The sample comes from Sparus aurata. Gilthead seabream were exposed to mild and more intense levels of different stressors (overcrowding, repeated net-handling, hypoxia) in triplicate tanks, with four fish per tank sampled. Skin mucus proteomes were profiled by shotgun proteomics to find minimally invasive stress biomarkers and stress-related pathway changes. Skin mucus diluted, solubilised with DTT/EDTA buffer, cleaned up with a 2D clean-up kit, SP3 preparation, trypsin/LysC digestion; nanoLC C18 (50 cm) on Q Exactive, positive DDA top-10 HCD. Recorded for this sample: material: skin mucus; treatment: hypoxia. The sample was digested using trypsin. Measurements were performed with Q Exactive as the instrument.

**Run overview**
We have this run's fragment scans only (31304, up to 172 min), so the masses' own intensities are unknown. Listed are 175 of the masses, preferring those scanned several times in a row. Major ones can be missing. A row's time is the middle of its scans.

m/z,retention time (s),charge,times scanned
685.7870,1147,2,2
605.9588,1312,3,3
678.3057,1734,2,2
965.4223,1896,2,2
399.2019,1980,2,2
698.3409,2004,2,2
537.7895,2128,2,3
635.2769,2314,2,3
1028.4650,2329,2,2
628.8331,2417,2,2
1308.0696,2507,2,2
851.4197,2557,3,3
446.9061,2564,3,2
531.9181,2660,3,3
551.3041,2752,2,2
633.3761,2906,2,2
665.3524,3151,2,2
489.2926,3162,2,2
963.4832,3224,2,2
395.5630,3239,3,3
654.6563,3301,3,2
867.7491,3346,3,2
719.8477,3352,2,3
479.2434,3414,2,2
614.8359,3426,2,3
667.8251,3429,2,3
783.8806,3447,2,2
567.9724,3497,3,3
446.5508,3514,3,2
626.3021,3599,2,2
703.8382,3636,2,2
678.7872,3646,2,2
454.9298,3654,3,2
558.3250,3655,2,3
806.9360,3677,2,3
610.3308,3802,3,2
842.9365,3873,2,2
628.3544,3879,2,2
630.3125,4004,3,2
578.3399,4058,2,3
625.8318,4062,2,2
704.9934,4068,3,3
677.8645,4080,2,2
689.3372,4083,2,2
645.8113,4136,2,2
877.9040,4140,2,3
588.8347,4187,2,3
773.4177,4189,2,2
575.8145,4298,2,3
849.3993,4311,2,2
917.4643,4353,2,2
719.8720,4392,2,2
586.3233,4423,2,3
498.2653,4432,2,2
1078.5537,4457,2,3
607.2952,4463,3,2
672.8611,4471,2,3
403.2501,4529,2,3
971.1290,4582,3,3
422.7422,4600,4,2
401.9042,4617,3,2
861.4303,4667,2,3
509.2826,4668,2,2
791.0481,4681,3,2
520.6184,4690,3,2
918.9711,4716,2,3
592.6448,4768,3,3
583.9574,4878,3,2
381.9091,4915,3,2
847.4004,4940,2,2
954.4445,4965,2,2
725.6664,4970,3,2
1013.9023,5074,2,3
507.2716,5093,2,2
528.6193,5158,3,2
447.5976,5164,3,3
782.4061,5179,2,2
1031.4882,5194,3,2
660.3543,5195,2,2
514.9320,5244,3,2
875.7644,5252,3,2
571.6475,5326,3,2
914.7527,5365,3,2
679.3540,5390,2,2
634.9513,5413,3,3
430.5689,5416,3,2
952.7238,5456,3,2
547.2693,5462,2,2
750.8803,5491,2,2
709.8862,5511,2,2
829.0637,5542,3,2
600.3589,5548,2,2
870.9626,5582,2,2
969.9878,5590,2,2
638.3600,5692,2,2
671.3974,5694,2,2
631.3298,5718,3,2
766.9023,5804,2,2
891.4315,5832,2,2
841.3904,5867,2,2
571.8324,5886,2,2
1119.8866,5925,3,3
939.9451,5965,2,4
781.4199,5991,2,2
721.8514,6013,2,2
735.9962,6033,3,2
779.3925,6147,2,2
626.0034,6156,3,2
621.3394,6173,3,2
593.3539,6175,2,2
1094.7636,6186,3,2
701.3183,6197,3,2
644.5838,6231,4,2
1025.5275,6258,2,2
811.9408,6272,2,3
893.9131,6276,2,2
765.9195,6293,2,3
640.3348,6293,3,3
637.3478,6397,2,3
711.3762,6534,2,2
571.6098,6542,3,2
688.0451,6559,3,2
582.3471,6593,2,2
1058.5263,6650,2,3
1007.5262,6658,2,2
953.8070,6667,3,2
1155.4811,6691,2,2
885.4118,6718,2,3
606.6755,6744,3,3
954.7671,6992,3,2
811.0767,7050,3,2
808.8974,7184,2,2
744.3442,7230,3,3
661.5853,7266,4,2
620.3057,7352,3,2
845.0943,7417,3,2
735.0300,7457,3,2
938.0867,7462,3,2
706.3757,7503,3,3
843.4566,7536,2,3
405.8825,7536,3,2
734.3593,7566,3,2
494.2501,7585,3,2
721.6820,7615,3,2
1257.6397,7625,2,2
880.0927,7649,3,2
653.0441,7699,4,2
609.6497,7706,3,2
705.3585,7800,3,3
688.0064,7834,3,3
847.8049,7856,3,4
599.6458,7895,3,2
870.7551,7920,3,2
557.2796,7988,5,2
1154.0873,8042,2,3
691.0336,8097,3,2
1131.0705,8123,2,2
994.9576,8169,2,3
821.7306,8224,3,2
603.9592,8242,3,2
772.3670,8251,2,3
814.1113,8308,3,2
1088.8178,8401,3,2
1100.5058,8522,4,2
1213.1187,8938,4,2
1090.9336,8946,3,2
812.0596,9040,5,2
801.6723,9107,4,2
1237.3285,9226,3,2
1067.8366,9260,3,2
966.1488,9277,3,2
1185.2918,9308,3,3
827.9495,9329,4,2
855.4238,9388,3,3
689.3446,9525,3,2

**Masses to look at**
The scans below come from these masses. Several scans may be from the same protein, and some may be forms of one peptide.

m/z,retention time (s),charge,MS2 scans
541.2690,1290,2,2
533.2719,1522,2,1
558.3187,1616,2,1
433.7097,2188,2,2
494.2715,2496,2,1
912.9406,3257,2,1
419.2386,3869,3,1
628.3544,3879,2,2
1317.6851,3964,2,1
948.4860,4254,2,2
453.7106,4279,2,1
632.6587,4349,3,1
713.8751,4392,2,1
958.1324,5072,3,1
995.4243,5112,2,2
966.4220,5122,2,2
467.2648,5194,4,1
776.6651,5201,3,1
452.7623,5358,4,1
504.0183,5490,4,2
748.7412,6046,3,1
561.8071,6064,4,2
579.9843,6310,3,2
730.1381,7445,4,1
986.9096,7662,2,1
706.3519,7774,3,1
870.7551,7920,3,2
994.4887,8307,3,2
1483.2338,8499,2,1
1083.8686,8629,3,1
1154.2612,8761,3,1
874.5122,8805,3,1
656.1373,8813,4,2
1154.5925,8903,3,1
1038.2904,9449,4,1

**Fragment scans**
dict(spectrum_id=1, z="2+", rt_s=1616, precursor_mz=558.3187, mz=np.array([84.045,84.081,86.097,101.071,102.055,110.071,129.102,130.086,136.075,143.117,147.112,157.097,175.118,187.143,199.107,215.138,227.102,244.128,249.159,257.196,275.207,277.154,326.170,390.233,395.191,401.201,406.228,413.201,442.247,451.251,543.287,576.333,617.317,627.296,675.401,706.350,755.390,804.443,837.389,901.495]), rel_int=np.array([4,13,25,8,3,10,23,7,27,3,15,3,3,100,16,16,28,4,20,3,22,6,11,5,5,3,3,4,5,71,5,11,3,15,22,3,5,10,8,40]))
Interpreted peaks: 187.143 a2, 451.251 y8^2+, 901.495 y8, 227.102 internal PE, 86.097 imm. L/I, 129.102 y1-H2O, 275.207 y2, 675.401 y6, 215.138 b2, 199.107 internal PE-CO, 627.296 internal PEVSVD, 147.112 y1, 84.081 imm. K-NH3, 576.333 y5, 326.170 internal PEV, 804.443 y7, 130.086 y1-NH3, 442.247 y8-H2O^2+, 390.233 y3, 244.128 internal DK, 84.045 imm. E-H2O, 413.201 internal PEVS, 102.055 imm. E, 401.201 internal VSVD, 257.196 y2-H2O
Interpretation: TIPEVSVDKK (0.99)
Source protein: Desmoplakin b (LOC115591463, A0A671W225)

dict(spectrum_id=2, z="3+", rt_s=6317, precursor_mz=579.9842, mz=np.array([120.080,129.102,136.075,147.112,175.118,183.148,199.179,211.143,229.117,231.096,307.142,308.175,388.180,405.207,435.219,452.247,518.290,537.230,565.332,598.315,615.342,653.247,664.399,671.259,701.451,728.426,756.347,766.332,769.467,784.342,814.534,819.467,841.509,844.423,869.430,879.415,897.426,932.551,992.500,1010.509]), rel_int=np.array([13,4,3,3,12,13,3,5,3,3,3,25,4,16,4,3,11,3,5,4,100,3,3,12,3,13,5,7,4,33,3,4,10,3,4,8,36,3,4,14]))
Interpreted peaks: 615.342 y5, 897.426 b8, 784.342 b7, 308.175 y5^2+, 405.207 y3, 1010.509 b9, 183.148 internal LP-CO, 728.426 y6, 175.118 y1, 671.259 b6, 518.290 y4, 841.509 y7, 879.415 b8-H2O, 766.332 b7-H2O, 211.143 internal LP, 756.347 a7, 598.315 y5-NH3, 869.430 a8, 388.180 y3-NH3, 992.500 b9-H2O, 231.096 b2, 229.117 internal DL, 653.247 b6-H2O
Interpretation: TESHTDLILLPITER (0.99)
Source protein: Desmoplakin b (LOC115591463, A0A671W225)

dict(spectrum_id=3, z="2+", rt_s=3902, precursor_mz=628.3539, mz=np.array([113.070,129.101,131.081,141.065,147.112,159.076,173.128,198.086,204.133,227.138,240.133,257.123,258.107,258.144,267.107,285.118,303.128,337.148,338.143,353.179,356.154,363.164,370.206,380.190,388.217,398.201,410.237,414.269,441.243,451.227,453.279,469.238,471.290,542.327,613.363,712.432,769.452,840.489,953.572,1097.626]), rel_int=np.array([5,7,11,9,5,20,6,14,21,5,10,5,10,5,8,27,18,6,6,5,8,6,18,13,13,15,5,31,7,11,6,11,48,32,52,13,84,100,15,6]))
Interpreted peaks: 840.489 y10, 769.452 y9, 613.363 y7, 471.290 y5, 542.327 y6, 414.269 y4, 285.118 b4-H2O, 204.133 y2, 159.076 b2, 303.128 b4, 398.201 b5-H2O, 953.572 y11, 198.086 b3-H2O, 712.432 y8, 469.238 b6-H2O, 131.081 a2, 240.133 internal GSI-H2O, 141.065 b2-H2O, 129.101 y1-H2O, 1097.626 y13, 147.112 y1, 258.144 internal GSI
Interpretation: GTGSIAGVAAGPLGK (0.99)
Source protein: Desmoplakin b (LOC115591463, A0A671W225)

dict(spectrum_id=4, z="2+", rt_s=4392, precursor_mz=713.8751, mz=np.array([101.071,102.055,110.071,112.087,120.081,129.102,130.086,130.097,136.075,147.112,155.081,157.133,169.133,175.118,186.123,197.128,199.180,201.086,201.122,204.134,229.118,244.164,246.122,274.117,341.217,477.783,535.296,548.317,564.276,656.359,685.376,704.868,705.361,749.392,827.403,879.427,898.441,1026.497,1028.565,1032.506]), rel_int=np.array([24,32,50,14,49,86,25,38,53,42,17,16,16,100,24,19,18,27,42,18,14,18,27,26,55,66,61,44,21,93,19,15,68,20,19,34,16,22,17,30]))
Interpreted peaks: 175.118 y1, 656.359 y10^2+, 705.361 p-NH3^2+, 477.783 y7^2+, 535.296 y8^2+, 136.075 imm. Y, 110.071 imm. H, 548.317 y4, 201.122 a2, 879.427 b7, 102.055 imm. E, 685.376 y5, 704.868 p-H2O^2+, 112.087 imm. R-NH3, 229.118 b2
Interpretation: DIEDRLHPYLR (0.99)
Source protein: Desmoplakin b (LOC115591463, A0A671W225)

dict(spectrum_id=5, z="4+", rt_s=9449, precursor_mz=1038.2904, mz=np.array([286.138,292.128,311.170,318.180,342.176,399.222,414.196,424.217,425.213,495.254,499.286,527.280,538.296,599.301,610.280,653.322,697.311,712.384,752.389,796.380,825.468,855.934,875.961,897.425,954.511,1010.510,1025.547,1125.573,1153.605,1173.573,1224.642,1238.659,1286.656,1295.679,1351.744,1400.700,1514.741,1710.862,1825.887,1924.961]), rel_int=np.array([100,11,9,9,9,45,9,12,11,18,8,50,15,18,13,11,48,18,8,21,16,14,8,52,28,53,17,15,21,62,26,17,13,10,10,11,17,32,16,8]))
Interpreted peaks: 286.138 b3, 1173.573 y10, 1010.510 y9, 897.425 y8, 527.280 b5, 697.311 y6, 399.222 b4, 1710.862 y15, 796.380 y7, 599.301 internal PGTTLE, 495.254 y4, 1238.659 b12, 1514.741 y13, 1825.887 y16, 1125.573 b11, 538.296 internal PVNNL, 855.934 y15^2+, 1286.656 y11, 610.280 y5, 424.217 y3, 292.128 internal SGF, 425.213 internal PVNN, 1400.700 y12, 1351.744 b13, 311.170 internal PVN, 342.176 internal NNL, 318.180 internal GFI, 499.286 a5, 1924.961 y17
Interpretation: DGLLQPGTTLELLEAQAASGFIVDPVNNLYLTVSDAYNK (0.99)
Source protein: Desmoplakin b (LOC115591463, A0A671W225)

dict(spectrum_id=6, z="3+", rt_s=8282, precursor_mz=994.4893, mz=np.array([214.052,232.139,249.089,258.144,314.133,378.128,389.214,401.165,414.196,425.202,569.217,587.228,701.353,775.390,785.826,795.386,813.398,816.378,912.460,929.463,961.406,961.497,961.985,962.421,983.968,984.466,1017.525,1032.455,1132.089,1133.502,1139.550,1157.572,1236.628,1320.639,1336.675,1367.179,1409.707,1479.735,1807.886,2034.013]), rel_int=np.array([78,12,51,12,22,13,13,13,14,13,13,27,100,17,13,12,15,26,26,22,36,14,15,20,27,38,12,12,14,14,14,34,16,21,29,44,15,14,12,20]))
Interpreted peaks: 701.353 y6, 249.089 b2, 1367.179 y26^2+, 587.228 internal PTDSAD, 816.378 y7, 314.133 internal PTD, 929.463 y8, 1320.639 y12-NH3, 1236.628 y11, 1479.735 y14, 389.214 y3, 401.165 internal PTDS, 1807.886 y17, 1017.525 y19^2+, 258.144 y2-NH3
Interpretation: TM(+15.99)PTDSADLLLEAQAATGHIIDPTNNQK (0.90)
Source protein: Desmoplakin b (LOC115591463, A0A671W225)

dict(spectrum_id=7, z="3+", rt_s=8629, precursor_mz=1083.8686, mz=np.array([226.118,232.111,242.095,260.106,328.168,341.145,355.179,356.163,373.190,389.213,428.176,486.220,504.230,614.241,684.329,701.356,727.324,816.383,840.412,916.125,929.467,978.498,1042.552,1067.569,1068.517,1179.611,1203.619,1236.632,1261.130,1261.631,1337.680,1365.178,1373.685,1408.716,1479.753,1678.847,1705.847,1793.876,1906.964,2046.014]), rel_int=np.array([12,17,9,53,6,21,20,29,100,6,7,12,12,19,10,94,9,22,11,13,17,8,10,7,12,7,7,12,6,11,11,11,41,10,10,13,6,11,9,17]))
Interpreted peaks: 373.190 b3, 701.356 y6, 260.106 b2, 1373.685 y26^2+, 356.163 b3-NH3, 816.383 y7, 341.145 internal PQD, 355.179 b3-H2O, 614.241 internal PQDSAD, 929.467 y8, 232.111 a2, 1678.847 y16, 486.220 b4-H2O, 226.118 internal PQ, 1236.632 y11, 504.230 b4, 1793.876 y17, 1261.631 y24^2+ isotope, 1337.680 y12, 1479.753 y14, 684.329 y6-NH3, 1408.716 y13, 1042.552 y9, 242.095 b2-H2O, 1906.964 y18, 1203.619 y23^2+, 428.176 internal PQDS, 1179.611 y10, 1261.130 y24^2+, 389.213 y3
Interpretation: QMLMPQDSADLLLDAQAATGHIIDPTNNQK (0.99)
Source protein: Desmoplakin b (LOC115591463, A0A671W225)

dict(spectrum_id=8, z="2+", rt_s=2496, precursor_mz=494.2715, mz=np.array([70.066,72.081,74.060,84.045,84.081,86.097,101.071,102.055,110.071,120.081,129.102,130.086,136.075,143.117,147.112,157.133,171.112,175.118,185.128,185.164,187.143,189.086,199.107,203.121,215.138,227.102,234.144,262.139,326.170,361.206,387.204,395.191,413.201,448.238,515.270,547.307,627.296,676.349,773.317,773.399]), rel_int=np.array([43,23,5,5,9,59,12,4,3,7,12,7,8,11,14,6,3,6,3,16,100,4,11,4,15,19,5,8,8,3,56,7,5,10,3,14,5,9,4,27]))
Against scan 1, this peptide measures about 128.09 Da lighter. The peaks in common include scan 1's b2 and y1. Shifted by that mass: that scan's y3 to 262.139 (y2 here), y5 to 448.238 (y4 here), y6 to 547.307 (y5 here), y7 to 676.349 (y6 here), y8 to 773.399 (y7 here).
Interpreted peaks: 187.143 a2, 86.097 imm. L/I, 387.204 y7^2+, 70.066 imm. P, 773.399 y7, 72.081 imm. V, 227.102 internal PE, 215.138 b2, 147.112 y1, 547.307 y5, 129.102 y1-H2O, 199.107 internal PE-CO, 448.238 y4, 84.081 imm. K-NH3, 676.349 y6, 326.170 internal PEV, 262.139 y2, 130.086 y1-NH3, 627.296 internal PEVSVD, 84.045 imm. E-H2O, 74.060 a1, 413.201 internal PEVS, 102.055 imm. E, 361.206 y3
Interpretation: TIPEVSVDK (0.99)
Source protein: Desmoplakin b (LOC115591463, A0A671W225)

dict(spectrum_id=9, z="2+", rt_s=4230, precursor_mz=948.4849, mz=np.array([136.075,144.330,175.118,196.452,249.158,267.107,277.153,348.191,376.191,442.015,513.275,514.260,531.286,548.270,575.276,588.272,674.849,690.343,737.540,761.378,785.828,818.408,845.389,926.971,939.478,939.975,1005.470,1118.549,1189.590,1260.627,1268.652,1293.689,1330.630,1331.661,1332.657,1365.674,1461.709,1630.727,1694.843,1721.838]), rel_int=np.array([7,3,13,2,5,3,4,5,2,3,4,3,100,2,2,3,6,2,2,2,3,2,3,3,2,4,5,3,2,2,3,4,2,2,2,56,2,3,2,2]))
Interpreted peaks: 531.286 y5, 1365.674 b13, 175.118 y1, 136.075 imm. Y, 674.849 y13^2+, 348.191 b3, 1005.470 y9-NH3, 249.158 a2, 277.153 b2, 939.975 p-NH3^2+, 513.275 y5-H2O, 514.260 y5-NH3, 1118.549 y10-NH3, 1189.590 y11-NH3, 761.378 b8, 1260.627 y12-NH3, 1332.657 y13-NH3 isotope, 939.478 p-H2O^2+, 690.343 b7, 1721.838 b17, 1331.661 y13-NH3, 548.270 b5
Interpretation: LYAAEAAAIGYRDPSTAR (0.90)
Source protein: Desmoplakin b (LOC115591463, A0A671W225)

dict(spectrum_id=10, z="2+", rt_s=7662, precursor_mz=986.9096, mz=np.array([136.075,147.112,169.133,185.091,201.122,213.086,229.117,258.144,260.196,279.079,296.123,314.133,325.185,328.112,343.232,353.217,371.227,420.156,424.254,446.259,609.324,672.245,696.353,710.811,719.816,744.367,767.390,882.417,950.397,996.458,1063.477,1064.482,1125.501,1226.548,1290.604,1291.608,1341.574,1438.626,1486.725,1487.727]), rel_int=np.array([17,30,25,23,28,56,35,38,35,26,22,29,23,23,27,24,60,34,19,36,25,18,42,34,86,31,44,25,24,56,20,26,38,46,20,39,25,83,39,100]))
Interpreted peaks: 719.816 y13^2+, 1438.626 y13, 371.227 y3-H2O, 996.458 y9, 213.086 internal DP, 1226.548 y11, 767.390 y7, 696.353 y6, 1125.501 y10, 446.259 y4, 260.196 y2, 229.117 internal LD, 420.156 b3, 710.811 y13-H2O^2+, 147.112 y1, 314.133 internal PDT, 201.122 internal LD-CO, 279.079 a2, 609.324 y5, 1341.574 y12, 882.417 y8, 185.091 internal DP-CO, 328.112 internal DPD, 296.123 internal PDT-H2O, 672.245 internal PDTEND, 136.075 imm. Y
Interpretation: C(+39.99)YLDPDTENDASYGELK (0.70)
Source protein: Desmoplakin b (LOC115591463, A0A671W225), if the peptide is right

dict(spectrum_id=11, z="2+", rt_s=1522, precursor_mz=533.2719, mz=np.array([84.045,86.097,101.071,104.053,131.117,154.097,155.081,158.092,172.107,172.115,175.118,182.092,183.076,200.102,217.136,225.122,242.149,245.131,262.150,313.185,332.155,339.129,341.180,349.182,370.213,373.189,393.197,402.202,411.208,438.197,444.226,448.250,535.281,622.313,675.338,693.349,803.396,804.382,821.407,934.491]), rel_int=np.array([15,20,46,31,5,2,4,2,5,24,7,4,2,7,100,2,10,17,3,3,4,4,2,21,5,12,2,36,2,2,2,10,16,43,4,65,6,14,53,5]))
Interpreted peaks: 217.136 a2, 693.349 y7, 821.407 y8, 101.071 imm. Q, 622.313 y6, 402.202 y8-H2O^2+, 104.053 imm. M, 349.182 y3, 86.097 imm. L/I, 245.131 b2, 535.281 y5, 84.045 imm. Q-NH3, 804.382 b8, 373.189 b3, 242.149 internal LQ, 448.250 y4, 175.118 y1, 200.102 internal QA, 803.396 y8-H2O, 934.491 y9, 172.107 internal QA-CO, 332.155 y3-NH3, 675.338 y7-H2O, 313.185 internal LQA, 262.150 y2, 158.092 y1-NH3, 411.208 y8^2+, 444.226 b4
Interpretation: MLQASSVSSR (0.99)
Source protein: Desmoplakin b (LOC115591463, A0A671W225)

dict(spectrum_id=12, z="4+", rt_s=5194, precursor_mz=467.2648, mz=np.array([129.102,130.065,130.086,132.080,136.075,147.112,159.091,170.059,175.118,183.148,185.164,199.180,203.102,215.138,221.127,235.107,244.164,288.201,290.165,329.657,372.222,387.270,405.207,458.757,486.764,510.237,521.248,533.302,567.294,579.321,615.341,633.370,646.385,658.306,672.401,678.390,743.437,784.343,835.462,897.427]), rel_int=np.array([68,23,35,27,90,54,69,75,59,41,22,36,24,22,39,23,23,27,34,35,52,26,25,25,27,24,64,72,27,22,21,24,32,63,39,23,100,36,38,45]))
Against scan 2, this peptide measures about 128.10 Da heavier. Recurring here: that scan's b7 and b8. Moved by the same mass, divided by the ion's charge: scan 2's y3 to 533.302 (y4 here), y4 to 646.385 (y5 here), y5 to 743.437 (y6 here), y5^2+ to 372.222 (y6^2+ here).
Interpreted peaks: 743.437 y6, 533.302 y4, 129.102 y1-H2O, 147.112 y1, 372.222 y6^2+, 897.427 b8, 784.343 b7, 130.086 y1-NH3, 646.385 y5, 203.102 a2
Interpretation: TESHTDLILLPITERK (0.90)
Source protein: Desmoplakin b (LOC115591463, A0A671W225)

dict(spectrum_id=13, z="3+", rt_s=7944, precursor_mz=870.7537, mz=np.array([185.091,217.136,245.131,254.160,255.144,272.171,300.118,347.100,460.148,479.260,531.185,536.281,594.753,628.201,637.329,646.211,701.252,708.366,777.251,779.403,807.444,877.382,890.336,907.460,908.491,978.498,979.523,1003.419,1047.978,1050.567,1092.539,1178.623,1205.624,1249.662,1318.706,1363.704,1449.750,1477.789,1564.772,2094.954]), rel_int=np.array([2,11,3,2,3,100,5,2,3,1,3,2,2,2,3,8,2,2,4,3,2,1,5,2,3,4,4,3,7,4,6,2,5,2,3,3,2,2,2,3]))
Interpreted peaks: 272.171 y2, 217.136 a2, 646.211 internal PSDC(+57.02)AD, 890.336 b8, 300.118 internal PSD, 979.523 y9, 1050.567 y10, 255.144 y2-NH3, 460.148 internal PSDC(+57.02), 908.491 y8, 245.131 b2, 1363.704 y13, 531.185 internal PSDC(+57.02)A, 1178.623 y11, 807.444 y7, 185.091 internal PS, 254.160 y2-H2O, 1249.662 y12, 347.100 internal DC(+57.02)A, 479.260 internal HIID
Interpretation: IMPSDC(+57.02)ADMLLNAQAATGHIIDPR (0.90)
Source protein: Desmoplakin b (LOC115591463, A0A671W225)

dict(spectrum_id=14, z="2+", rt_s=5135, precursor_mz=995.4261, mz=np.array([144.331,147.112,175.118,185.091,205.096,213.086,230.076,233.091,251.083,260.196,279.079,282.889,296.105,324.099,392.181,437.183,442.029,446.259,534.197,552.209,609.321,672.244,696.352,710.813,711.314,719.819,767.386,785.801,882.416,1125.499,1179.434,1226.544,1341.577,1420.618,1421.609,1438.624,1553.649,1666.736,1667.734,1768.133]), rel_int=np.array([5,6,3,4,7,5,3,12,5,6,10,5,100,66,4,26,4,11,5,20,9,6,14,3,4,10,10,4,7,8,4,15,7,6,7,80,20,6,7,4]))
Interpreted peaks: 296.105 a2, 1438.624 y13, 324.099 b2, 437.183 b3, 552.209 b4, 1553.649 y14, 1226.544 y11, 696.352 y6, 446.259 y4, 767.386 y7, 719.819 y13^2+, 609.321 y5, 1125.499 y10, 882.416 y8, 1667.734 y15 isotope, 1341.577 y12, 1421.609 y13-NH3, 260.196 y2, 147.112 y1, 672.244 internal PDTEND, 1666.736 y15, 1420.618 y13-H2O, 213.086 internal DP, 534.197 b4-H2O, 392.181 internal YLD, 711.314 y13-H2O^2+ isotope, 185.091 internal DP-CO, 710.813 y13-H2O^2+, 230.076 internal ND
Interpretation: C(+57.02)YLDPDTENDASYGELK (0.99)
Source protein: Desmoplakin b (LOC115591463, A0A671W225)

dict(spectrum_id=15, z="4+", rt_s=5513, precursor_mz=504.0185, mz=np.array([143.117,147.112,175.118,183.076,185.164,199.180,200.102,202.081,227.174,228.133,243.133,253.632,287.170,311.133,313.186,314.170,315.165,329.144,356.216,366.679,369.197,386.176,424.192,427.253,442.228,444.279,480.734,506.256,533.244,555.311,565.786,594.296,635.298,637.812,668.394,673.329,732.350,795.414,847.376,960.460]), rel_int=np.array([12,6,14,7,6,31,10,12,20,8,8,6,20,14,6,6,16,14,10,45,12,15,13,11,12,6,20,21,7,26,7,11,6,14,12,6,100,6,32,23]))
Interpreted peaks: 732.350 y6, 366.679 y6^2+, 847.376 y7, 199.180 a2, 555.311 b5, 960.460 y8, 506.256 y4, 480.734 y8^2+, 227.174 b2, 315.165 internal SGGI, 637.812 y12^2+, 175.118 y1, 311.133 internal EAQ-H2O, 329.144 internal EAQ, 424.192 y7^2+, 202.081 internal SGG, 369.197 y3, 668.394 b6, 442.228 internal LEAQ, 594.296 y11^2+, 427.253 b4, 200.102 internal AQ, 356.216 b3, 243.133 internal LE, 228.133 internal GGI, 565.786 y10^2+, 253.632 y4^2+, 635.298 y5, 673.329 y13^2+, 314.170 internal LEA, 313.186 internal AQI
Interpretation: LLEAQIASGGIIDPEHGHR (0.99)
Source protein: Desmoplakin b (LOC115591463, A0A671W225)

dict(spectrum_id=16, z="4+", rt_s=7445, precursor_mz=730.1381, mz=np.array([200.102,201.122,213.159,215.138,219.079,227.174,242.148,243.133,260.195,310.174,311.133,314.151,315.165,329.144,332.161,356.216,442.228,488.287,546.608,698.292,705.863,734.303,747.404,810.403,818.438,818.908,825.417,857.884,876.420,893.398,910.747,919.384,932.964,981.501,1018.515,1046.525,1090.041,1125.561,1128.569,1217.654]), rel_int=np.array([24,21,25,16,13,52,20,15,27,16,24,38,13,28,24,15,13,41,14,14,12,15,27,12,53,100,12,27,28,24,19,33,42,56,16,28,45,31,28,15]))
Relative to scan 15, this peptide measures about 904.48 Da heavier. The peaks in common include that scan's b2 and b3. Moved by the same mass, divided by the ion's charge: scan 15's y4^2+ to 705.863 (y12^2+ here), y6^2+ to 818.908 (y14^2+ here), y7^2+ to 876.420 (y15^2+ here), y8^2+ to 932.964 (y16^2+ here), y11^2+ to 1046.525 (y19^2+ here).
Interpreted peaks: 818.908 y14^2+, 227.174 b2, 1090.041 y20^2+, 932.964 y16^2+, 1125.561 y21^2+, 1046.525 y19^2+, 876.420 y15^2+, 329.144 internal EAQ, 311.133 internal EAQ-H2O, 310.174 y2, 356.216 b3, 442.228 internal LEAQ, 315.165 internal VNT, 705.863 y12^2+
Interpretation: LLEAQIASGGIIDPEHGHRIDVNTAYK (0.90)
Source protein: Desmoplakin b (LOC115591463, A0A671W225)

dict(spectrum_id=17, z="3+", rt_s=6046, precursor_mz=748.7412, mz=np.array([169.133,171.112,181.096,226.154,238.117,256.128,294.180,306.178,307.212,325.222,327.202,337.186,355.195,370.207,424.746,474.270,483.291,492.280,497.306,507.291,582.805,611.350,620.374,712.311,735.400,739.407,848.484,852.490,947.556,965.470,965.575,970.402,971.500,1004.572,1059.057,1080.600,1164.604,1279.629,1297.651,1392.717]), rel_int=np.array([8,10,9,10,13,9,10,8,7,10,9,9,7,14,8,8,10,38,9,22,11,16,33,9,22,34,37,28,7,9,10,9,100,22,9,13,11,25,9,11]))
Interpreted peaks: 492.280 y4, 848.484 y7, 739.407 b7, 620.374 y5, 852.490 b8, 1279.629 y11, 735.400 y6, 1004.572 y9, 611.350 b6, 370.207 b7^2+, 1080.600 b10, 582.805 y10^2+, 1164.604 y10, 1392.717 y12, 294.180 y2, 483.291 b5, 965.575 b9, 325.222 b3, 226.154 b2, 327.202 internal KPT, 1297.651 b12, 424.746 y7^2+, 306.178 b6^2+, 474.270 y4-H2O, 947.556 y8, 355.195 internal PVSA, 307.212 b3-H2O
Interpretation: KPVSAQQLLDC(+57.02)GVLDKPTFK (0.99)
Source protein: Desmoplakin b (LOC115591463, A0A671W225)

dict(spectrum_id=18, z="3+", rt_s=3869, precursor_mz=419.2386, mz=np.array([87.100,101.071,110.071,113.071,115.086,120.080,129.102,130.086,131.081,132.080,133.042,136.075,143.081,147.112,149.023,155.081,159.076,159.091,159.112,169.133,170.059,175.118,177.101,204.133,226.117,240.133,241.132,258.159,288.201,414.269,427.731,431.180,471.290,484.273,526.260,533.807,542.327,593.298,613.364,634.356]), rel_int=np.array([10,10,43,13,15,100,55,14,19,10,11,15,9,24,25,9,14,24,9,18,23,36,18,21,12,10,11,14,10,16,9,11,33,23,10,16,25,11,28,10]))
Same neutral mass as scan 3, in a different charge state. The peaks in common include that scan's b2, y1, y2, y4, y5, y6 and y7.
Interpreted peaks: 129.102 y1-H2O, 471.290 y5, 613.364 y7, 542.327 y6, 147.112 y1, 204.133 y2, 131.081 a2, 414.269 y4, 159.076 b2, 130.086 y1-NH3, 226.117 internal AGP, 526.260 b7-H2O, 159.112 y3^2+
Interpretation: GTGSIAGVAAGPLGK (0.99)
Source protein: Desmoplakin b (LOC115591463, A0A671W225)

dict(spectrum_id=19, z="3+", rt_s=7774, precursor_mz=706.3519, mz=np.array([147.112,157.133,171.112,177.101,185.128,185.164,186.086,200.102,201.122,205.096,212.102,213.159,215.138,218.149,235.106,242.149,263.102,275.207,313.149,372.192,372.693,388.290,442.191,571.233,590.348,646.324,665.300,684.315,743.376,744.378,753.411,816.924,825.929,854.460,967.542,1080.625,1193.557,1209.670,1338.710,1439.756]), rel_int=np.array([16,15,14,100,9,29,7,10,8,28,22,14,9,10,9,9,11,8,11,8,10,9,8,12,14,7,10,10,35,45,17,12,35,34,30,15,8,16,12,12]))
Interpreted peaks: 177.101 a2, 825.929 y14^2+, 854.460 y7, 967.542 y8, 205.096 b2, 212.102 internal PN, 753.411 y6, 1209.670 y10, 147.112 y1, 1080.625 y9, 590.348 y5, 1439.756 y12, 571.233 internal PNTEE, 1338.710 y11, 816.924 y14-H2O^2+, 263.102 internal FD, 313.149 internal PNT, 684.315 internal PNTEEI, 235.106 internal FD-CO, 215.138 internal LT, 388.290 y3, 442.191 internal PNTE, 275.207 y2
Interpretation: GFFDPNTEEILTYSDLKK (0.99)
Source protein: Desmoplakin b (LOC115591463, A0A671W225)

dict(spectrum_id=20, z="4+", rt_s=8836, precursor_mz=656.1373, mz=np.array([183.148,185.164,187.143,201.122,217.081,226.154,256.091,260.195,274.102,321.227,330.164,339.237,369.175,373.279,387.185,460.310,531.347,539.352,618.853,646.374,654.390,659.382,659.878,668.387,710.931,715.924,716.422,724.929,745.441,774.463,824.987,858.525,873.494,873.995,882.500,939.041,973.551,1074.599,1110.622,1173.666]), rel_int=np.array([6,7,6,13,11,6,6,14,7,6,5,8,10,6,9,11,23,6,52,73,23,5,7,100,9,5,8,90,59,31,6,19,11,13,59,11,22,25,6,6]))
Interpreted peaks: 668.387 b12^2+, 724.929 b13^2+, 646.374 y6, 882.500 b16^2+, 745.441 y7, 618.853 b11^2+, 774.463 b14^2+, 1074.599 y10, 531.347 y5, 973.551 y9, 858.525 y8, 260.195 y2, 873.995 b16-NH3^2+, 201.122 internal TV, 460.310 y4, 939.041 b17^2+, 873.494 b16-H2O^2+, 217.081 internal TD, 387.185 internal DASL, 339.237 b3, 716.422 b13-NH3^2+, 274.102 internal DAS, 659.878 b12-NH3^2+, 1173.666 y11, 321.227 b3-H2O, 226.154 b2, 539.352 b5, 187.143 y3^2+, 824.987 b15^2+, 373.279 y3, 256.091 internal DAS-H2O, 330.164 internal TDL, 659.382 b18^3+, 715.924 b13-H2O^2+
Interpretation: KPITVQGLRDQVLVTDLVDASLLK (0.99)
Source protein: Desmoplakin b (LOC115591463, A0A671W225)

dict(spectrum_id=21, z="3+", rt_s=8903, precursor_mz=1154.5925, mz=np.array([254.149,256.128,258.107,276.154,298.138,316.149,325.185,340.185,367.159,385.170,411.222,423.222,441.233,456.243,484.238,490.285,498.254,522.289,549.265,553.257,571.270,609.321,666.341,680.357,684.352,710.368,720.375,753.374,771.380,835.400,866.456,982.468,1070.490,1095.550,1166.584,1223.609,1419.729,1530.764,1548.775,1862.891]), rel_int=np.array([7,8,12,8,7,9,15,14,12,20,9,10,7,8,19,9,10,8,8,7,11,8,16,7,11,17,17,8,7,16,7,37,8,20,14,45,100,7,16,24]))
Interpreted peaks: 1419.729 y13, 1223.609 y11, 982.468 y8, 1862.891 y17, 385.170 b4-H2O, 1095.550 y9, 484.238 b5-H2O, 710.368 y13^2+, 720.375 y6, 835.400 y7, 1548.775 y14, 325.185 internal PVGA, 1166.584 y10, 340.185 internal PIE, 258.107 internal EQ, 571.270 b6-H2O, 684.352 b7-H2O, 490.285 y4, 316.149 b3, 276.154 y2, 256.128 internal ASP, 771.380 b8-H2O, 1530.764 y14-H2O, 254.149 internal PVG, 298.138 b3-H2O, 441.233 internal PIET
Interpretation: N(+0.98)ISSVSISLASPIETVGEQEPVGAIFDTETLEK (0.90)
Source protein: Desmoplakin b (LOC115591463, A0A671W225)

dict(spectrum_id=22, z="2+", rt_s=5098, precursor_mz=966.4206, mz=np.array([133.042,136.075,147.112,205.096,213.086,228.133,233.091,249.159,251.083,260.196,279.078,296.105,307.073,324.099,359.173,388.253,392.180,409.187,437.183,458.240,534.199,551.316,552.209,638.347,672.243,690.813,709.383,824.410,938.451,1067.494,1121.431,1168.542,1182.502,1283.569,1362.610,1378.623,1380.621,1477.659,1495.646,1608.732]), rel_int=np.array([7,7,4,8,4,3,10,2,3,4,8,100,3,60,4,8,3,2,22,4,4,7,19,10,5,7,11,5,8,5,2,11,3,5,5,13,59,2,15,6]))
Interpreted peaks: 296.105 a2, 324.099 b2, 1380.621 y13, 437.183 b3, 552.209 b4, 1495.646 y14, 709.383 y7, 1168.542 y11, 638.347 y6, 388.253 y4, 938.451 y9, 136.075 imm. Y, 551.316 y5, 133.042 a1, 690.813 y13^2+, 1608.732 y15, 1067.494 y10, 1362.610 y13-H2O, 1283.569 y12, 672.243 internal PDTEND, 824.410 y8, 213.086 internal DP, 147.112 y1, 534.199 b4-H2O, 260.196 y2, 392.180 internal YLD, 409.187 a3
Interpretation: C(+57.02)YLDPDTENDASYGALK (0.99)
Source protein: Desmoplakin b (LOC115591463, A0A671W225)

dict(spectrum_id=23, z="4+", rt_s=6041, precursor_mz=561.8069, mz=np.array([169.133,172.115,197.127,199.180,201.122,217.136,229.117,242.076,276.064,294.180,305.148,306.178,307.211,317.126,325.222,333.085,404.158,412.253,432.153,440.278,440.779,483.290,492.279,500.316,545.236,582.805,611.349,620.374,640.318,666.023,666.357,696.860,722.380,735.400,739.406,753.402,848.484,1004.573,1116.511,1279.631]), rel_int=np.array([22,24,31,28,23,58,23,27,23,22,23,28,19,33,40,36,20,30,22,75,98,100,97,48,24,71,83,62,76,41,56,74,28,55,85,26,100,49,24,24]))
The same neutral mass as scan 17, at another charge and at about the same time. The peaks in common include scan 17's y2, y4, y5, y6, y7, y9, y10^2+ and y11.
Interpreted peaks: 483.290 b5, 848.484 y7, 492.279 y4, 739.406 b7, 611.349 b6, 640.318 y11^2+, 696.860 y12^2+, 582.805 y10^2+, 620.374 y5, 735.400 y6, 1004.573 y9, 325.222 b3, 333.085 internal DC(+57.02)G, 317.126 internal C(+57.02)GV, 197.127 internal PV, 412.253 b4, 722.380 b7-NH3, 306.178 b6^2+, 753.402 y13^2+, 1279.631 y11, 229.117 internal LD, 276.064 internal DC(+57.02), 201.122 internal LD-CO, 169.133 internal PV-CO, 432.153 internal DC(+57.02)GV, 294.180 y2, 307.211 b3-H2O
Interpretation: KPVSAQQLLDC(+57.02)GVLDKPTFK (0.99)
Source protein: Desmoplakin b (LOC115591463, A0A671W225)

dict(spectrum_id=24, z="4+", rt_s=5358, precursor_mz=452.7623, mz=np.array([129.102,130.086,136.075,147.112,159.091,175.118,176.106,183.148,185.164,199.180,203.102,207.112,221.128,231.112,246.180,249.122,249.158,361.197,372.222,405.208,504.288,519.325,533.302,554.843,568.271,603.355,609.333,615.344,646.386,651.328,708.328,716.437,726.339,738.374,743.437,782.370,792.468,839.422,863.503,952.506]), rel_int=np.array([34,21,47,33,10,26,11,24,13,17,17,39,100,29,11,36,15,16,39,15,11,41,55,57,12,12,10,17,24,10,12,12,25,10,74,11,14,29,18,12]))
Interpreted peaks: 743.437 y6, 533.302 y4, 372.222 y6^2+, 129.102 y1-H2O, 147.112 y1, 839.422 b8, 726.339 b7, 646.386 y5, 130.086 y1-NH3, 203.102 a2, 952.506 b9, 708.328 b7-H2O
Interpretation: TESHTGLILLPITERK (0.90)
Source protein: Desmoplakin b (LOC115591463, A0A671W225)

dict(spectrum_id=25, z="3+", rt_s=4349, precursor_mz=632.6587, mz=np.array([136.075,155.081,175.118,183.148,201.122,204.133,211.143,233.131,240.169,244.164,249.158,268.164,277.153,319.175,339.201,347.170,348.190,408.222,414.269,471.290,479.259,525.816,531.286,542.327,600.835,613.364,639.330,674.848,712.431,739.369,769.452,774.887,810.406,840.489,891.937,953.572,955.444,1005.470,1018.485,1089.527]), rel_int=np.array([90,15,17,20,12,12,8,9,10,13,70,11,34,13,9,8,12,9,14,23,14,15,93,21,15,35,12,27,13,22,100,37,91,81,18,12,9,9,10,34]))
Same neutral mass as scan 9, in a different charge state, but 2 min later. Recurring here: scan 9's b2, b3, y1, y5 and y13^2+.
Interpreted peaks: 531.286 y5, 810.406 y16^2+, 136.075 imm. Y, 249.158 a2, 774.887 y15^2+, 277.153 b2, 674.848 y13^2+, 739.369 y14^2+, 891.937 y17^2+, 175.118 y1, 348.190 b3, 639.330 y12^2+, 1005.470 y9-NH3
Interpretation: LYAAEAAAIGYRDPSTAR (0.90)
Source protein: Desmoplakin b (LOC115591463, A0A671W225)

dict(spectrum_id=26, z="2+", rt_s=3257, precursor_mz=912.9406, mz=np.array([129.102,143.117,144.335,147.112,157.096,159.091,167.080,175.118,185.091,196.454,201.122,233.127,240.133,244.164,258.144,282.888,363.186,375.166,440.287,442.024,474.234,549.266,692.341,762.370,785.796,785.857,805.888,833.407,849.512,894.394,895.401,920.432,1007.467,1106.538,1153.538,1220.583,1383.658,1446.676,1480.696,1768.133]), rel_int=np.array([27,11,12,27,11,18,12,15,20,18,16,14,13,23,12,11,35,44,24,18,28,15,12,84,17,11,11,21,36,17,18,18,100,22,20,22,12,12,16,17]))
Interpreted peaks: 1007.467 y11, 762.370 y8, 375.166 internal PYN, 474.234 internal PYNV, 1106.538 y12, 1220.583 y13, 833.407 y9, 185.091 internal SP, 920.432 y10, 1480.696 y15, 201.122 internal IS, 175.118 y1, 240.133 b3-H2O, 258.144 b3, 167.080 internal SP-H2O, 143.117 a2, 157.096 internal SP-CO
Interpretation: GISSPYNVSSAPGSTTGSR (0.99)
Source protein: Desmoplakin b (LOC115591463, A0A671W225)

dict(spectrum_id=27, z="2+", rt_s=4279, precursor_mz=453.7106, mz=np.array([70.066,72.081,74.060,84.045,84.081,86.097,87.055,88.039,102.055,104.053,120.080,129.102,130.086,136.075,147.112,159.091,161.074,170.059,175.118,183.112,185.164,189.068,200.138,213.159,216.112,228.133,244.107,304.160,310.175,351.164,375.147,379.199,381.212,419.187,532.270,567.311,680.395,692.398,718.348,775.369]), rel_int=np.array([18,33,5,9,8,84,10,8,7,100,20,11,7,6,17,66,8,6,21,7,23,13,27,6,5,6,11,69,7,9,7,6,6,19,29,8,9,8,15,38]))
Interpreted peaks: 104.053 imm. M, 86.097 imm. L/I, 304.160 y2, 159.091 imm. W, 775.369 y6, 532.270 y4, 175.118 y1, 419.187 y3, 718.348 y5, 189.068 b2, 244.107 internal GW, 351.164 y5-NH3^2+, 84.045 imm. E-H2O, 88.039 imm. D, 161.074 a2, 375.147 b3, 102.055 imm. E, 216.112 internal GW-CO
Interpretation: MGWLDER (0.99)
Source protein: Desmoplakin b (LOC115591463, A0A671W225)

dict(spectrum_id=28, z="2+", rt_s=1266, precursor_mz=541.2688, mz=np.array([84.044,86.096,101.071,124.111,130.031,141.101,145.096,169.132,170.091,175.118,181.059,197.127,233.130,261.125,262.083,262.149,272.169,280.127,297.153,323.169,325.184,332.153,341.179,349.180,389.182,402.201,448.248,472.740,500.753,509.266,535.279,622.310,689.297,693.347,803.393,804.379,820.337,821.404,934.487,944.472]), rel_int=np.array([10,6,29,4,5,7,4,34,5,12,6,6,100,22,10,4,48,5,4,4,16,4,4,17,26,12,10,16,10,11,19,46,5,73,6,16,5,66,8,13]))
Compared with scan 11, this peptide measures about 15.99 Da heavier. Recurring here: that scan's y2, y3, y4, y5, y6, y7, y8 and y9. Shifted by that mass: that scan's b2 to 261.125, b3 to 389.182.
Interpreted peaks: 233.130 a2, 693.347 y7, 821.404 y8, 622.310 y6, 101.071 imm. Q, 389.182 b3, 261.125 b2, 535.279 y5, 349.180 y3, 804.379 y8-NH3, 325.184 b3-CH4SO, 402.201 y8-H2O^2+, 175.118 y1, 509.266 p-CH4SO^2+, 84.044 imm. Q-NH3, 448.248 y4, 934.487 y9, 197.127 b2-CH4SO, 86.096 imm. L/I, 803.393 y8-H2O, 332.153 y3-NH3, 262.149 y2
Interpretation: M(+15.99)LQASSVSSR (0.99)
Source protein: Desmoplakin b (LOC115591463, A0A671W225)

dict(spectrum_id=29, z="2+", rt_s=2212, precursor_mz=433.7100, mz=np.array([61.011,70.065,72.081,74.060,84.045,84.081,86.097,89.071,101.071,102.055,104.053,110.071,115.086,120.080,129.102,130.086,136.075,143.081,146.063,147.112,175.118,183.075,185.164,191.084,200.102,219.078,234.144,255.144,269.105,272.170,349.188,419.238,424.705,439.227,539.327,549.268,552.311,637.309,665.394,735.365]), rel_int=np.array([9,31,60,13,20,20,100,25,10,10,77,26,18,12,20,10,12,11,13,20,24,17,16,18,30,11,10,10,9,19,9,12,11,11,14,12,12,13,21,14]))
Interpreted peaks: 104.053 imm. M, 72.081 imm. V, 84.081 imm. K-NH3, 147.112 y1, 84.045 imm. E-H2O, 129.102 y1-H2O, 191.084 a2, 735.365 y7, 549.268 y5, 219.078 b2, 424.705 p-H2O^2+, 130.086 y1-NH3, 102.055 imm. E, 349.188 y3
Interpretation: MSVAEAMK (0.99)
Source protein: Desmoplakin b (LOC115591463, A0A671W225)

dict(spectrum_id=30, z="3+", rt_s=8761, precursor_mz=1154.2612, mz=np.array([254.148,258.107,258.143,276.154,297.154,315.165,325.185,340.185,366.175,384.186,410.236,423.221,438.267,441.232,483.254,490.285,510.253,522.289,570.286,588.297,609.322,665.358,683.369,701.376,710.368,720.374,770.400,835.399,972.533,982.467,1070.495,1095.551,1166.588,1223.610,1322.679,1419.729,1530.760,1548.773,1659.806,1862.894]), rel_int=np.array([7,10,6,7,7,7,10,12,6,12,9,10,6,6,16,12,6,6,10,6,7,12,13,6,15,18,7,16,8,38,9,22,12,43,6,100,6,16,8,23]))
Relative to scan 21, this peptide measures about 0.99 Da lighter. The peaks in common include that scan's y8, y9, y10, y11, y13, y13^2+, y14 and y17.
Interpreted peaks: 1419.729 y13, 1223.610 y11, 982.467 y8, 1862.894 y17, 1095.551 y9, 720.374 y6, 1548.773 y14, 835.399 y7, 483.254 b5-H2O, 710.368 y13^2+, 683.369 b7-H2O, 340.185 internal PIE, 1166.588 y10, 384.186 b4-H2O, 490.285 y4, 325.185 internal PVGA, 570.286 b6-H2O, 258.107 internal EQ, 972.533 b10, 1659.806 y15-NH3, 315.165 b3, 297.154 b3-H2O, 770.400 b8-H2O, 276.154 y2, 254.148 internal PVG, 441.232 internal PIET, 258.143 y2-H2O, 438.267 internal PVGAI, 1322.679 y12, 1530.760 y14-H2O, 588.297 b6, 701.376 b7
Interpretation: NISSVSISLASPIETVGEQEPVGAIFDTETLEK (0.99)
Source protein: Desmoplakin b (LOC115591463, A0A671W225)

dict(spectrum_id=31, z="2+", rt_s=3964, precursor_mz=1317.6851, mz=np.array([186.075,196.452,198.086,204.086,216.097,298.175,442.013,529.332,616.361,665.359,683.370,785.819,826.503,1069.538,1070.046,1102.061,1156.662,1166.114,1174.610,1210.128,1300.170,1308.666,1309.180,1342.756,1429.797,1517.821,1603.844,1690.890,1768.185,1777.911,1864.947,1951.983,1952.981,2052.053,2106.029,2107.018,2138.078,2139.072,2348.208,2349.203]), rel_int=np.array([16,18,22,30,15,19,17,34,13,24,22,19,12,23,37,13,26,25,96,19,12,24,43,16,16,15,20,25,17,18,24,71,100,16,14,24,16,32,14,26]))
Interpreted peaks: 1952.981 y20 isotope, 1174.610 y24^2+, 1951.983 y20, 1309.180 p-NH3^2+, 1070.046 y22^2+ isotope, 529.332 y5, 2139.072 y22 isotope, 2349.203 y24 isotope, 1156.662 y11, 1690.890 y17, 1166.114 y24-NH3^2+, 2107.018 b23 isotope, 665.359 b8-H2O, 1864.947 y19, 1308.666 p-H2O^2+, 1069.538 y22^2+, 198.086 b3-H2O, 683.370 b8, 1603.844 y16, 298.175 internal PLS, 1210.128 y25^2+, 1777.911 y18, 1429.797 y14, 1342.756 y13, 2138.078 y22, 216.097 b3, 2106.029 b23, 2348.208 y24, 616.361 y6, 826.503 y8
Interpretation: GASAPLSVSSSSSSSSVSSRPLSPTLAK (0.99)
Source protein: Desmoplakin b (LOC115591463, A0A671W225)

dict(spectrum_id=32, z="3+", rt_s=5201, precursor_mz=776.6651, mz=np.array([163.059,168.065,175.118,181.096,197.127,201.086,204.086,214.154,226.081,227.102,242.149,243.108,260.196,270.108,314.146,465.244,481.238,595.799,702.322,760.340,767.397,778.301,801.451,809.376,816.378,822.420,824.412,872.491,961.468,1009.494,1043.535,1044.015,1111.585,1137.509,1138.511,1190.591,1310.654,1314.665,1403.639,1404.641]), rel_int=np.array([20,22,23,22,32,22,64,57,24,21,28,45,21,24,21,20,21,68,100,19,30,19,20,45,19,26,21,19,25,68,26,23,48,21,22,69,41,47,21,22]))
Interpreted peaks: 702.322 y13^2+, 961.468 y9, 1404.641 y13 isotope, 181.096 b2-CH4SO, 1403.639 y13, 481.238 y9^2+, 260.196 y2, 824.412 y8, 816.378 y15^2+
Interpretation: M(+15.99)PEC(+57.02)YLDPDTEHDASYGALK (0.90)
Source protein: Desmoplakin b (LOC115591463, A0A671W225)
Probable co-eluting peptide: QITSISIGSAEGFNK, charge 2, m/z 776.40; its peaks: 242.149 b2, 465.244 y4, 809.376 y8, 1009.494 y10, 1310.654 y13

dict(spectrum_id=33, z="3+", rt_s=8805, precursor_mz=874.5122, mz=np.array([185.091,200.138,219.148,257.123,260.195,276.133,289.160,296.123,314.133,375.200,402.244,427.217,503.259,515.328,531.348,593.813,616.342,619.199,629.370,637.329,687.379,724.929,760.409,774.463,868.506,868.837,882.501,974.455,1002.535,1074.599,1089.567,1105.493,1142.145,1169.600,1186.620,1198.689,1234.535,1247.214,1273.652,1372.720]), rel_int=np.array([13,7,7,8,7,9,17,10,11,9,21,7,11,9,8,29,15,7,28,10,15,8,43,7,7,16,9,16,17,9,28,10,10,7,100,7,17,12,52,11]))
Same neutral mass as scan 20, in a different charge state. Recurring here: that scan's b13^2+, b14^2+, b16^2+, y2, y5 and y10.
Interpreted peaks: 868.837 p-NH3^3+, 1247.214 y23^2+, 1142.145 y21^2+, 882.501 b16^2+, 1074.599 y10, 724.929 b13^2+, 531.348 y5, 1198.689 y22^2+, 868.506 p-H2O^3+, 260.195 y2, 774.463 b14^2+
Interpretation: KPITVQGLRDQVLVTDLVDASLLK (0.90)
Source protein: Desmoplakin b (LOC115591463, A0A671W225)

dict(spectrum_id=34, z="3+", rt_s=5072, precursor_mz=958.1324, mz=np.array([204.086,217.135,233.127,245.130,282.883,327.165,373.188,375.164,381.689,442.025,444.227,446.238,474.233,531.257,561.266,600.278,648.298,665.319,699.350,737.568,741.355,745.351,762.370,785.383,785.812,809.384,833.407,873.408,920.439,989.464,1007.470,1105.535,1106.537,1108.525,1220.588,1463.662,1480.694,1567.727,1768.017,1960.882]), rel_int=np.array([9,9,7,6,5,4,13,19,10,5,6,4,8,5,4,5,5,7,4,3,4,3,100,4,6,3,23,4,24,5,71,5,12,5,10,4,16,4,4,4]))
Interpreted peaks: 762.370 y8, 1007.470 y11, 920.439 y10, 833.407 y9, 375.164 internal PYN, 1480.694 y15, 373.188 b3, 1106.537 y12, 1220.588 y13, 381.689 y8^2+, 217.135 a2, 474.233 internal PYNV, 665.319 y7, 245.130 b2, 444.227 b4, 648.298 y7-NH3, 600.278 b6-H2O, 531.257 b5, 989.464 y11-H2O, 699.350 b7-H2O, 1463.662 y15-NH3, 1567.727 y16, 873.408 b9-H2O, 561.266 internal PYNVS, 745.351 y8-NH3
Interpretation: MLQASSVSSRGISSPYNVSSAPGSTTGSR at M+1 (0.90)
Source protein: Desmoplakin b (LOC115591463, A0A671W225)

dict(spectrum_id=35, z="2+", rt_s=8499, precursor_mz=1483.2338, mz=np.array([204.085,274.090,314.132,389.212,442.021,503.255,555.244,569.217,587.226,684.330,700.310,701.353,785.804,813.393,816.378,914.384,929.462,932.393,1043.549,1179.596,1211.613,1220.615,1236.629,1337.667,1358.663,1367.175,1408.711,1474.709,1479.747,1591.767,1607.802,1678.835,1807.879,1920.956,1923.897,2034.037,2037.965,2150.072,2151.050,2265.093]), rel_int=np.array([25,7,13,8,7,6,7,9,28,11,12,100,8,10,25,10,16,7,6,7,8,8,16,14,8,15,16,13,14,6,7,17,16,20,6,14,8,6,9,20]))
Against scan 6, this peptide measures about 15.99 Da lighter. The peaks in common include that scan's y3, y6, y7, y8, y11, y14, y17 and y26^2+.
Interpreted peaks: 701.353 y6, 587.226 internal PTDSAD, 816.378 y7, 2265.093 b22, 1920.956 y18, 1678.835 y16, 1408.711 y13, 1807.879 y17, 929.462 y8, 1236.629 y11, 1367.175 y26^2+, 1479.747 y14, 2034.037 y19, 1337.667 y12, 314.132 internal PTD, 1474.709 p-NH3^2+, 684.330 y6-NH3, 914.384 b9-H2O, 389.212 y3, 1607.802 y15, 1179.596 y10, 932.393 b9, 503.255 y4, 1923.897 b19, 2150.072 b21
Interpretation: TMPTDSADLLLEAQAATGHIIDPTNNQK (0.99)
Source protein: Desmoplakin b (LOC115591463, A0A671W225)

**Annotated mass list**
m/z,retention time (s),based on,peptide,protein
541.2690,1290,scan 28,M(+15.99)LQASSVSSR,Desmoplakin b (A0A671W225)
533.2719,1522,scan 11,MLQASSVSSR,Desmoplakin b (A0A671W225)
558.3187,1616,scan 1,TIPEVSVDKK,Desmoplakin b (A0A671W225)
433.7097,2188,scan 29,MSVAEAMK,Desmoplakin b (A0A671W225)
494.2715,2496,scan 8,TIPEVSVDK,Desmoplakin b (A0A671W225)
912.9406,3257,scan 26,GISSPYNVSSAPGSTTGSR,Desmoplakin b (A0A671W225)
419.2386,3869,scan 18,GTGSIAGVAAGPLGK,Desmoplakin b (A0A671W225)
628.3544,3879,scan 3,GTGSIAGVAAGPLGK,Desmoplakin b (A0A671W225)
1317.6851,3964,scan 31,GASAPLSVSSSSSSSSVSSRPLSPTLAK,Desmoplakin b (A0A671W225)
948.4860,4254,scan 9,LYAAEAAAIGYRDPSTAR,Desmoplakin b (A0A671W225)
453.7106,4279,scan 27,MGWLDER,Desmoplakin b (A0A671W225)
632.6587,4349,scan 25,LYAAEAAAIGYRDPSTAR,Desmoplakin b (A0A671W225)
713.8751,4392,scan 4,DIEDRLHPYLR,Desmoplakin b (A0A671W225)
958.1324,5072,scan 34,MLQASSVSSRGISSPYNVSSAPGSTTGSR at M+1,Desmoplakin b (A0A671W225)
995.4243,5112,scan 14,C(+57.02)YLDPDTENDASYGELK,Desmoplakin b (A0A671W225)
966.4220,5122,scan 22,C(+57.02)YLDPDTENDASYGALK,Desmoplakin b (A0A671W225)
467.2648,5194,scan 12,TESHTDLILLPITERK,Desmoplakin b (A0A671W225)
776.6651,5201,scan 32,M(+15.99)PEC(+57.02)YLDPDTEHDASYGALK,Desmoplakin b (A0A671W225)
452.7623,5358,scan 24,TESHTGLILLPITERK,Desmoplakin b (A0A671W225)
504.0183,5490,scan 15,LLEAQIASGGIIDPEHGHR,Desmoplakin b (A0A671W225)
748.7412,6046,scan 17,KPVSAQQLLDC(+57.02)GVLDKPTFK,Desmoplakin b (A0A671W225)
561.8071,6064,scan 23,KPVSAQQLLDC(+57.02)GVLDKPTFK,Desmoplakin b (A0A671W225)
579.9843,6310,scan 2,TESHTDLILLPITER,Desmoplakin b (A0A671W225)
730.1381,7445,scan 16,LLEAQIASGGIIDPEHGHRIDVNTAYK,Desmoplakin b (A0A671W225)
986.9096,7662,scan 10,C(+39.99)YLDPDTENDASYGELK (uncertain),"Desmoplakin b (A0A671W225), if the peptide is right"
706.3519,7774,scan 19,GFFDPNTEEILTYSDLKK,Desmoplakin b (A0A671W225)
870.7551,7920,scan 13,IMPSDC(+57.02)ADMLLNAQAATGHIIDPR,Desmoplakin b (A0A671W225)
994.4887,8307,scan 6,TM(+15.99)PTDSADLLLEAQAATGHIIDPTNNQK,Desmoplakin b (A0A671W225)
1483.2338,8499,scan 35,TMPTDSADLLLEAQAATGHIIDPTNNQK,Desmoplakin b (A0A671W225)
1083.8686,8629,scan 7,QMLMPQDSADLLLDAQAATGHIIDPTNNQK,Desmoplakin b (A0A671W225)
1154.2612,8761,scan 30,NISSVSISLASPIETVGEQEPVGAIFDTETLEK,Desmoplakin b (A0A671W225)
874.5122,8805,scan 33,KPITVQGLRDQVLVTDLVDASLLK,Desmoplakin b (A0A671W225)
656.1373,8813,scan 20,KPITVQGLRDQVLVTDLVDASLLK,Desmoplakin b (A0A671W225)
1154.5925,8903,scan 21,N(+0.98)ISSVSISLASPIETVGEQEPVGAIFDTETLEK,Desmoplakin b (A0A671W225)
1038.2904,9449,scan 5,DGLLQPGTTLELLEAQAASGFIVDPVNNLYLTVSDAYNK,Desmoplakin b (A0A671W225)

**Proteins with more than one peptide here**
- Scans 1, 2, 3, 4, 5, 6, 7, 8, 9, 11, 12, 13, 14, 15, 16, 17, 18, 19, 20, 21, 22, 23, 24, 25, 26, 27, 28, 29, 30, 31, 32, 33, 34 and 35: 27 peptides of Desmoplakin b (LOC115591463, A0A671W225). These scans cover residues 2630-2646, 2719-2733, 2744-2771, 2894-2909, 3116-3132, 3164-3183, 3228-3257, 3356-3375, 3380-3395, 3677-3686, 3716-3739, 3763-3780, 3880-3903, 3919-3929, 3954-3992, 4041-4067, 4088-4105, 4346-4373, 4402-4434, 4511-4518, 4557-4563 and 4606-4634 of its 4676 residues. Scan 10 may belong here too.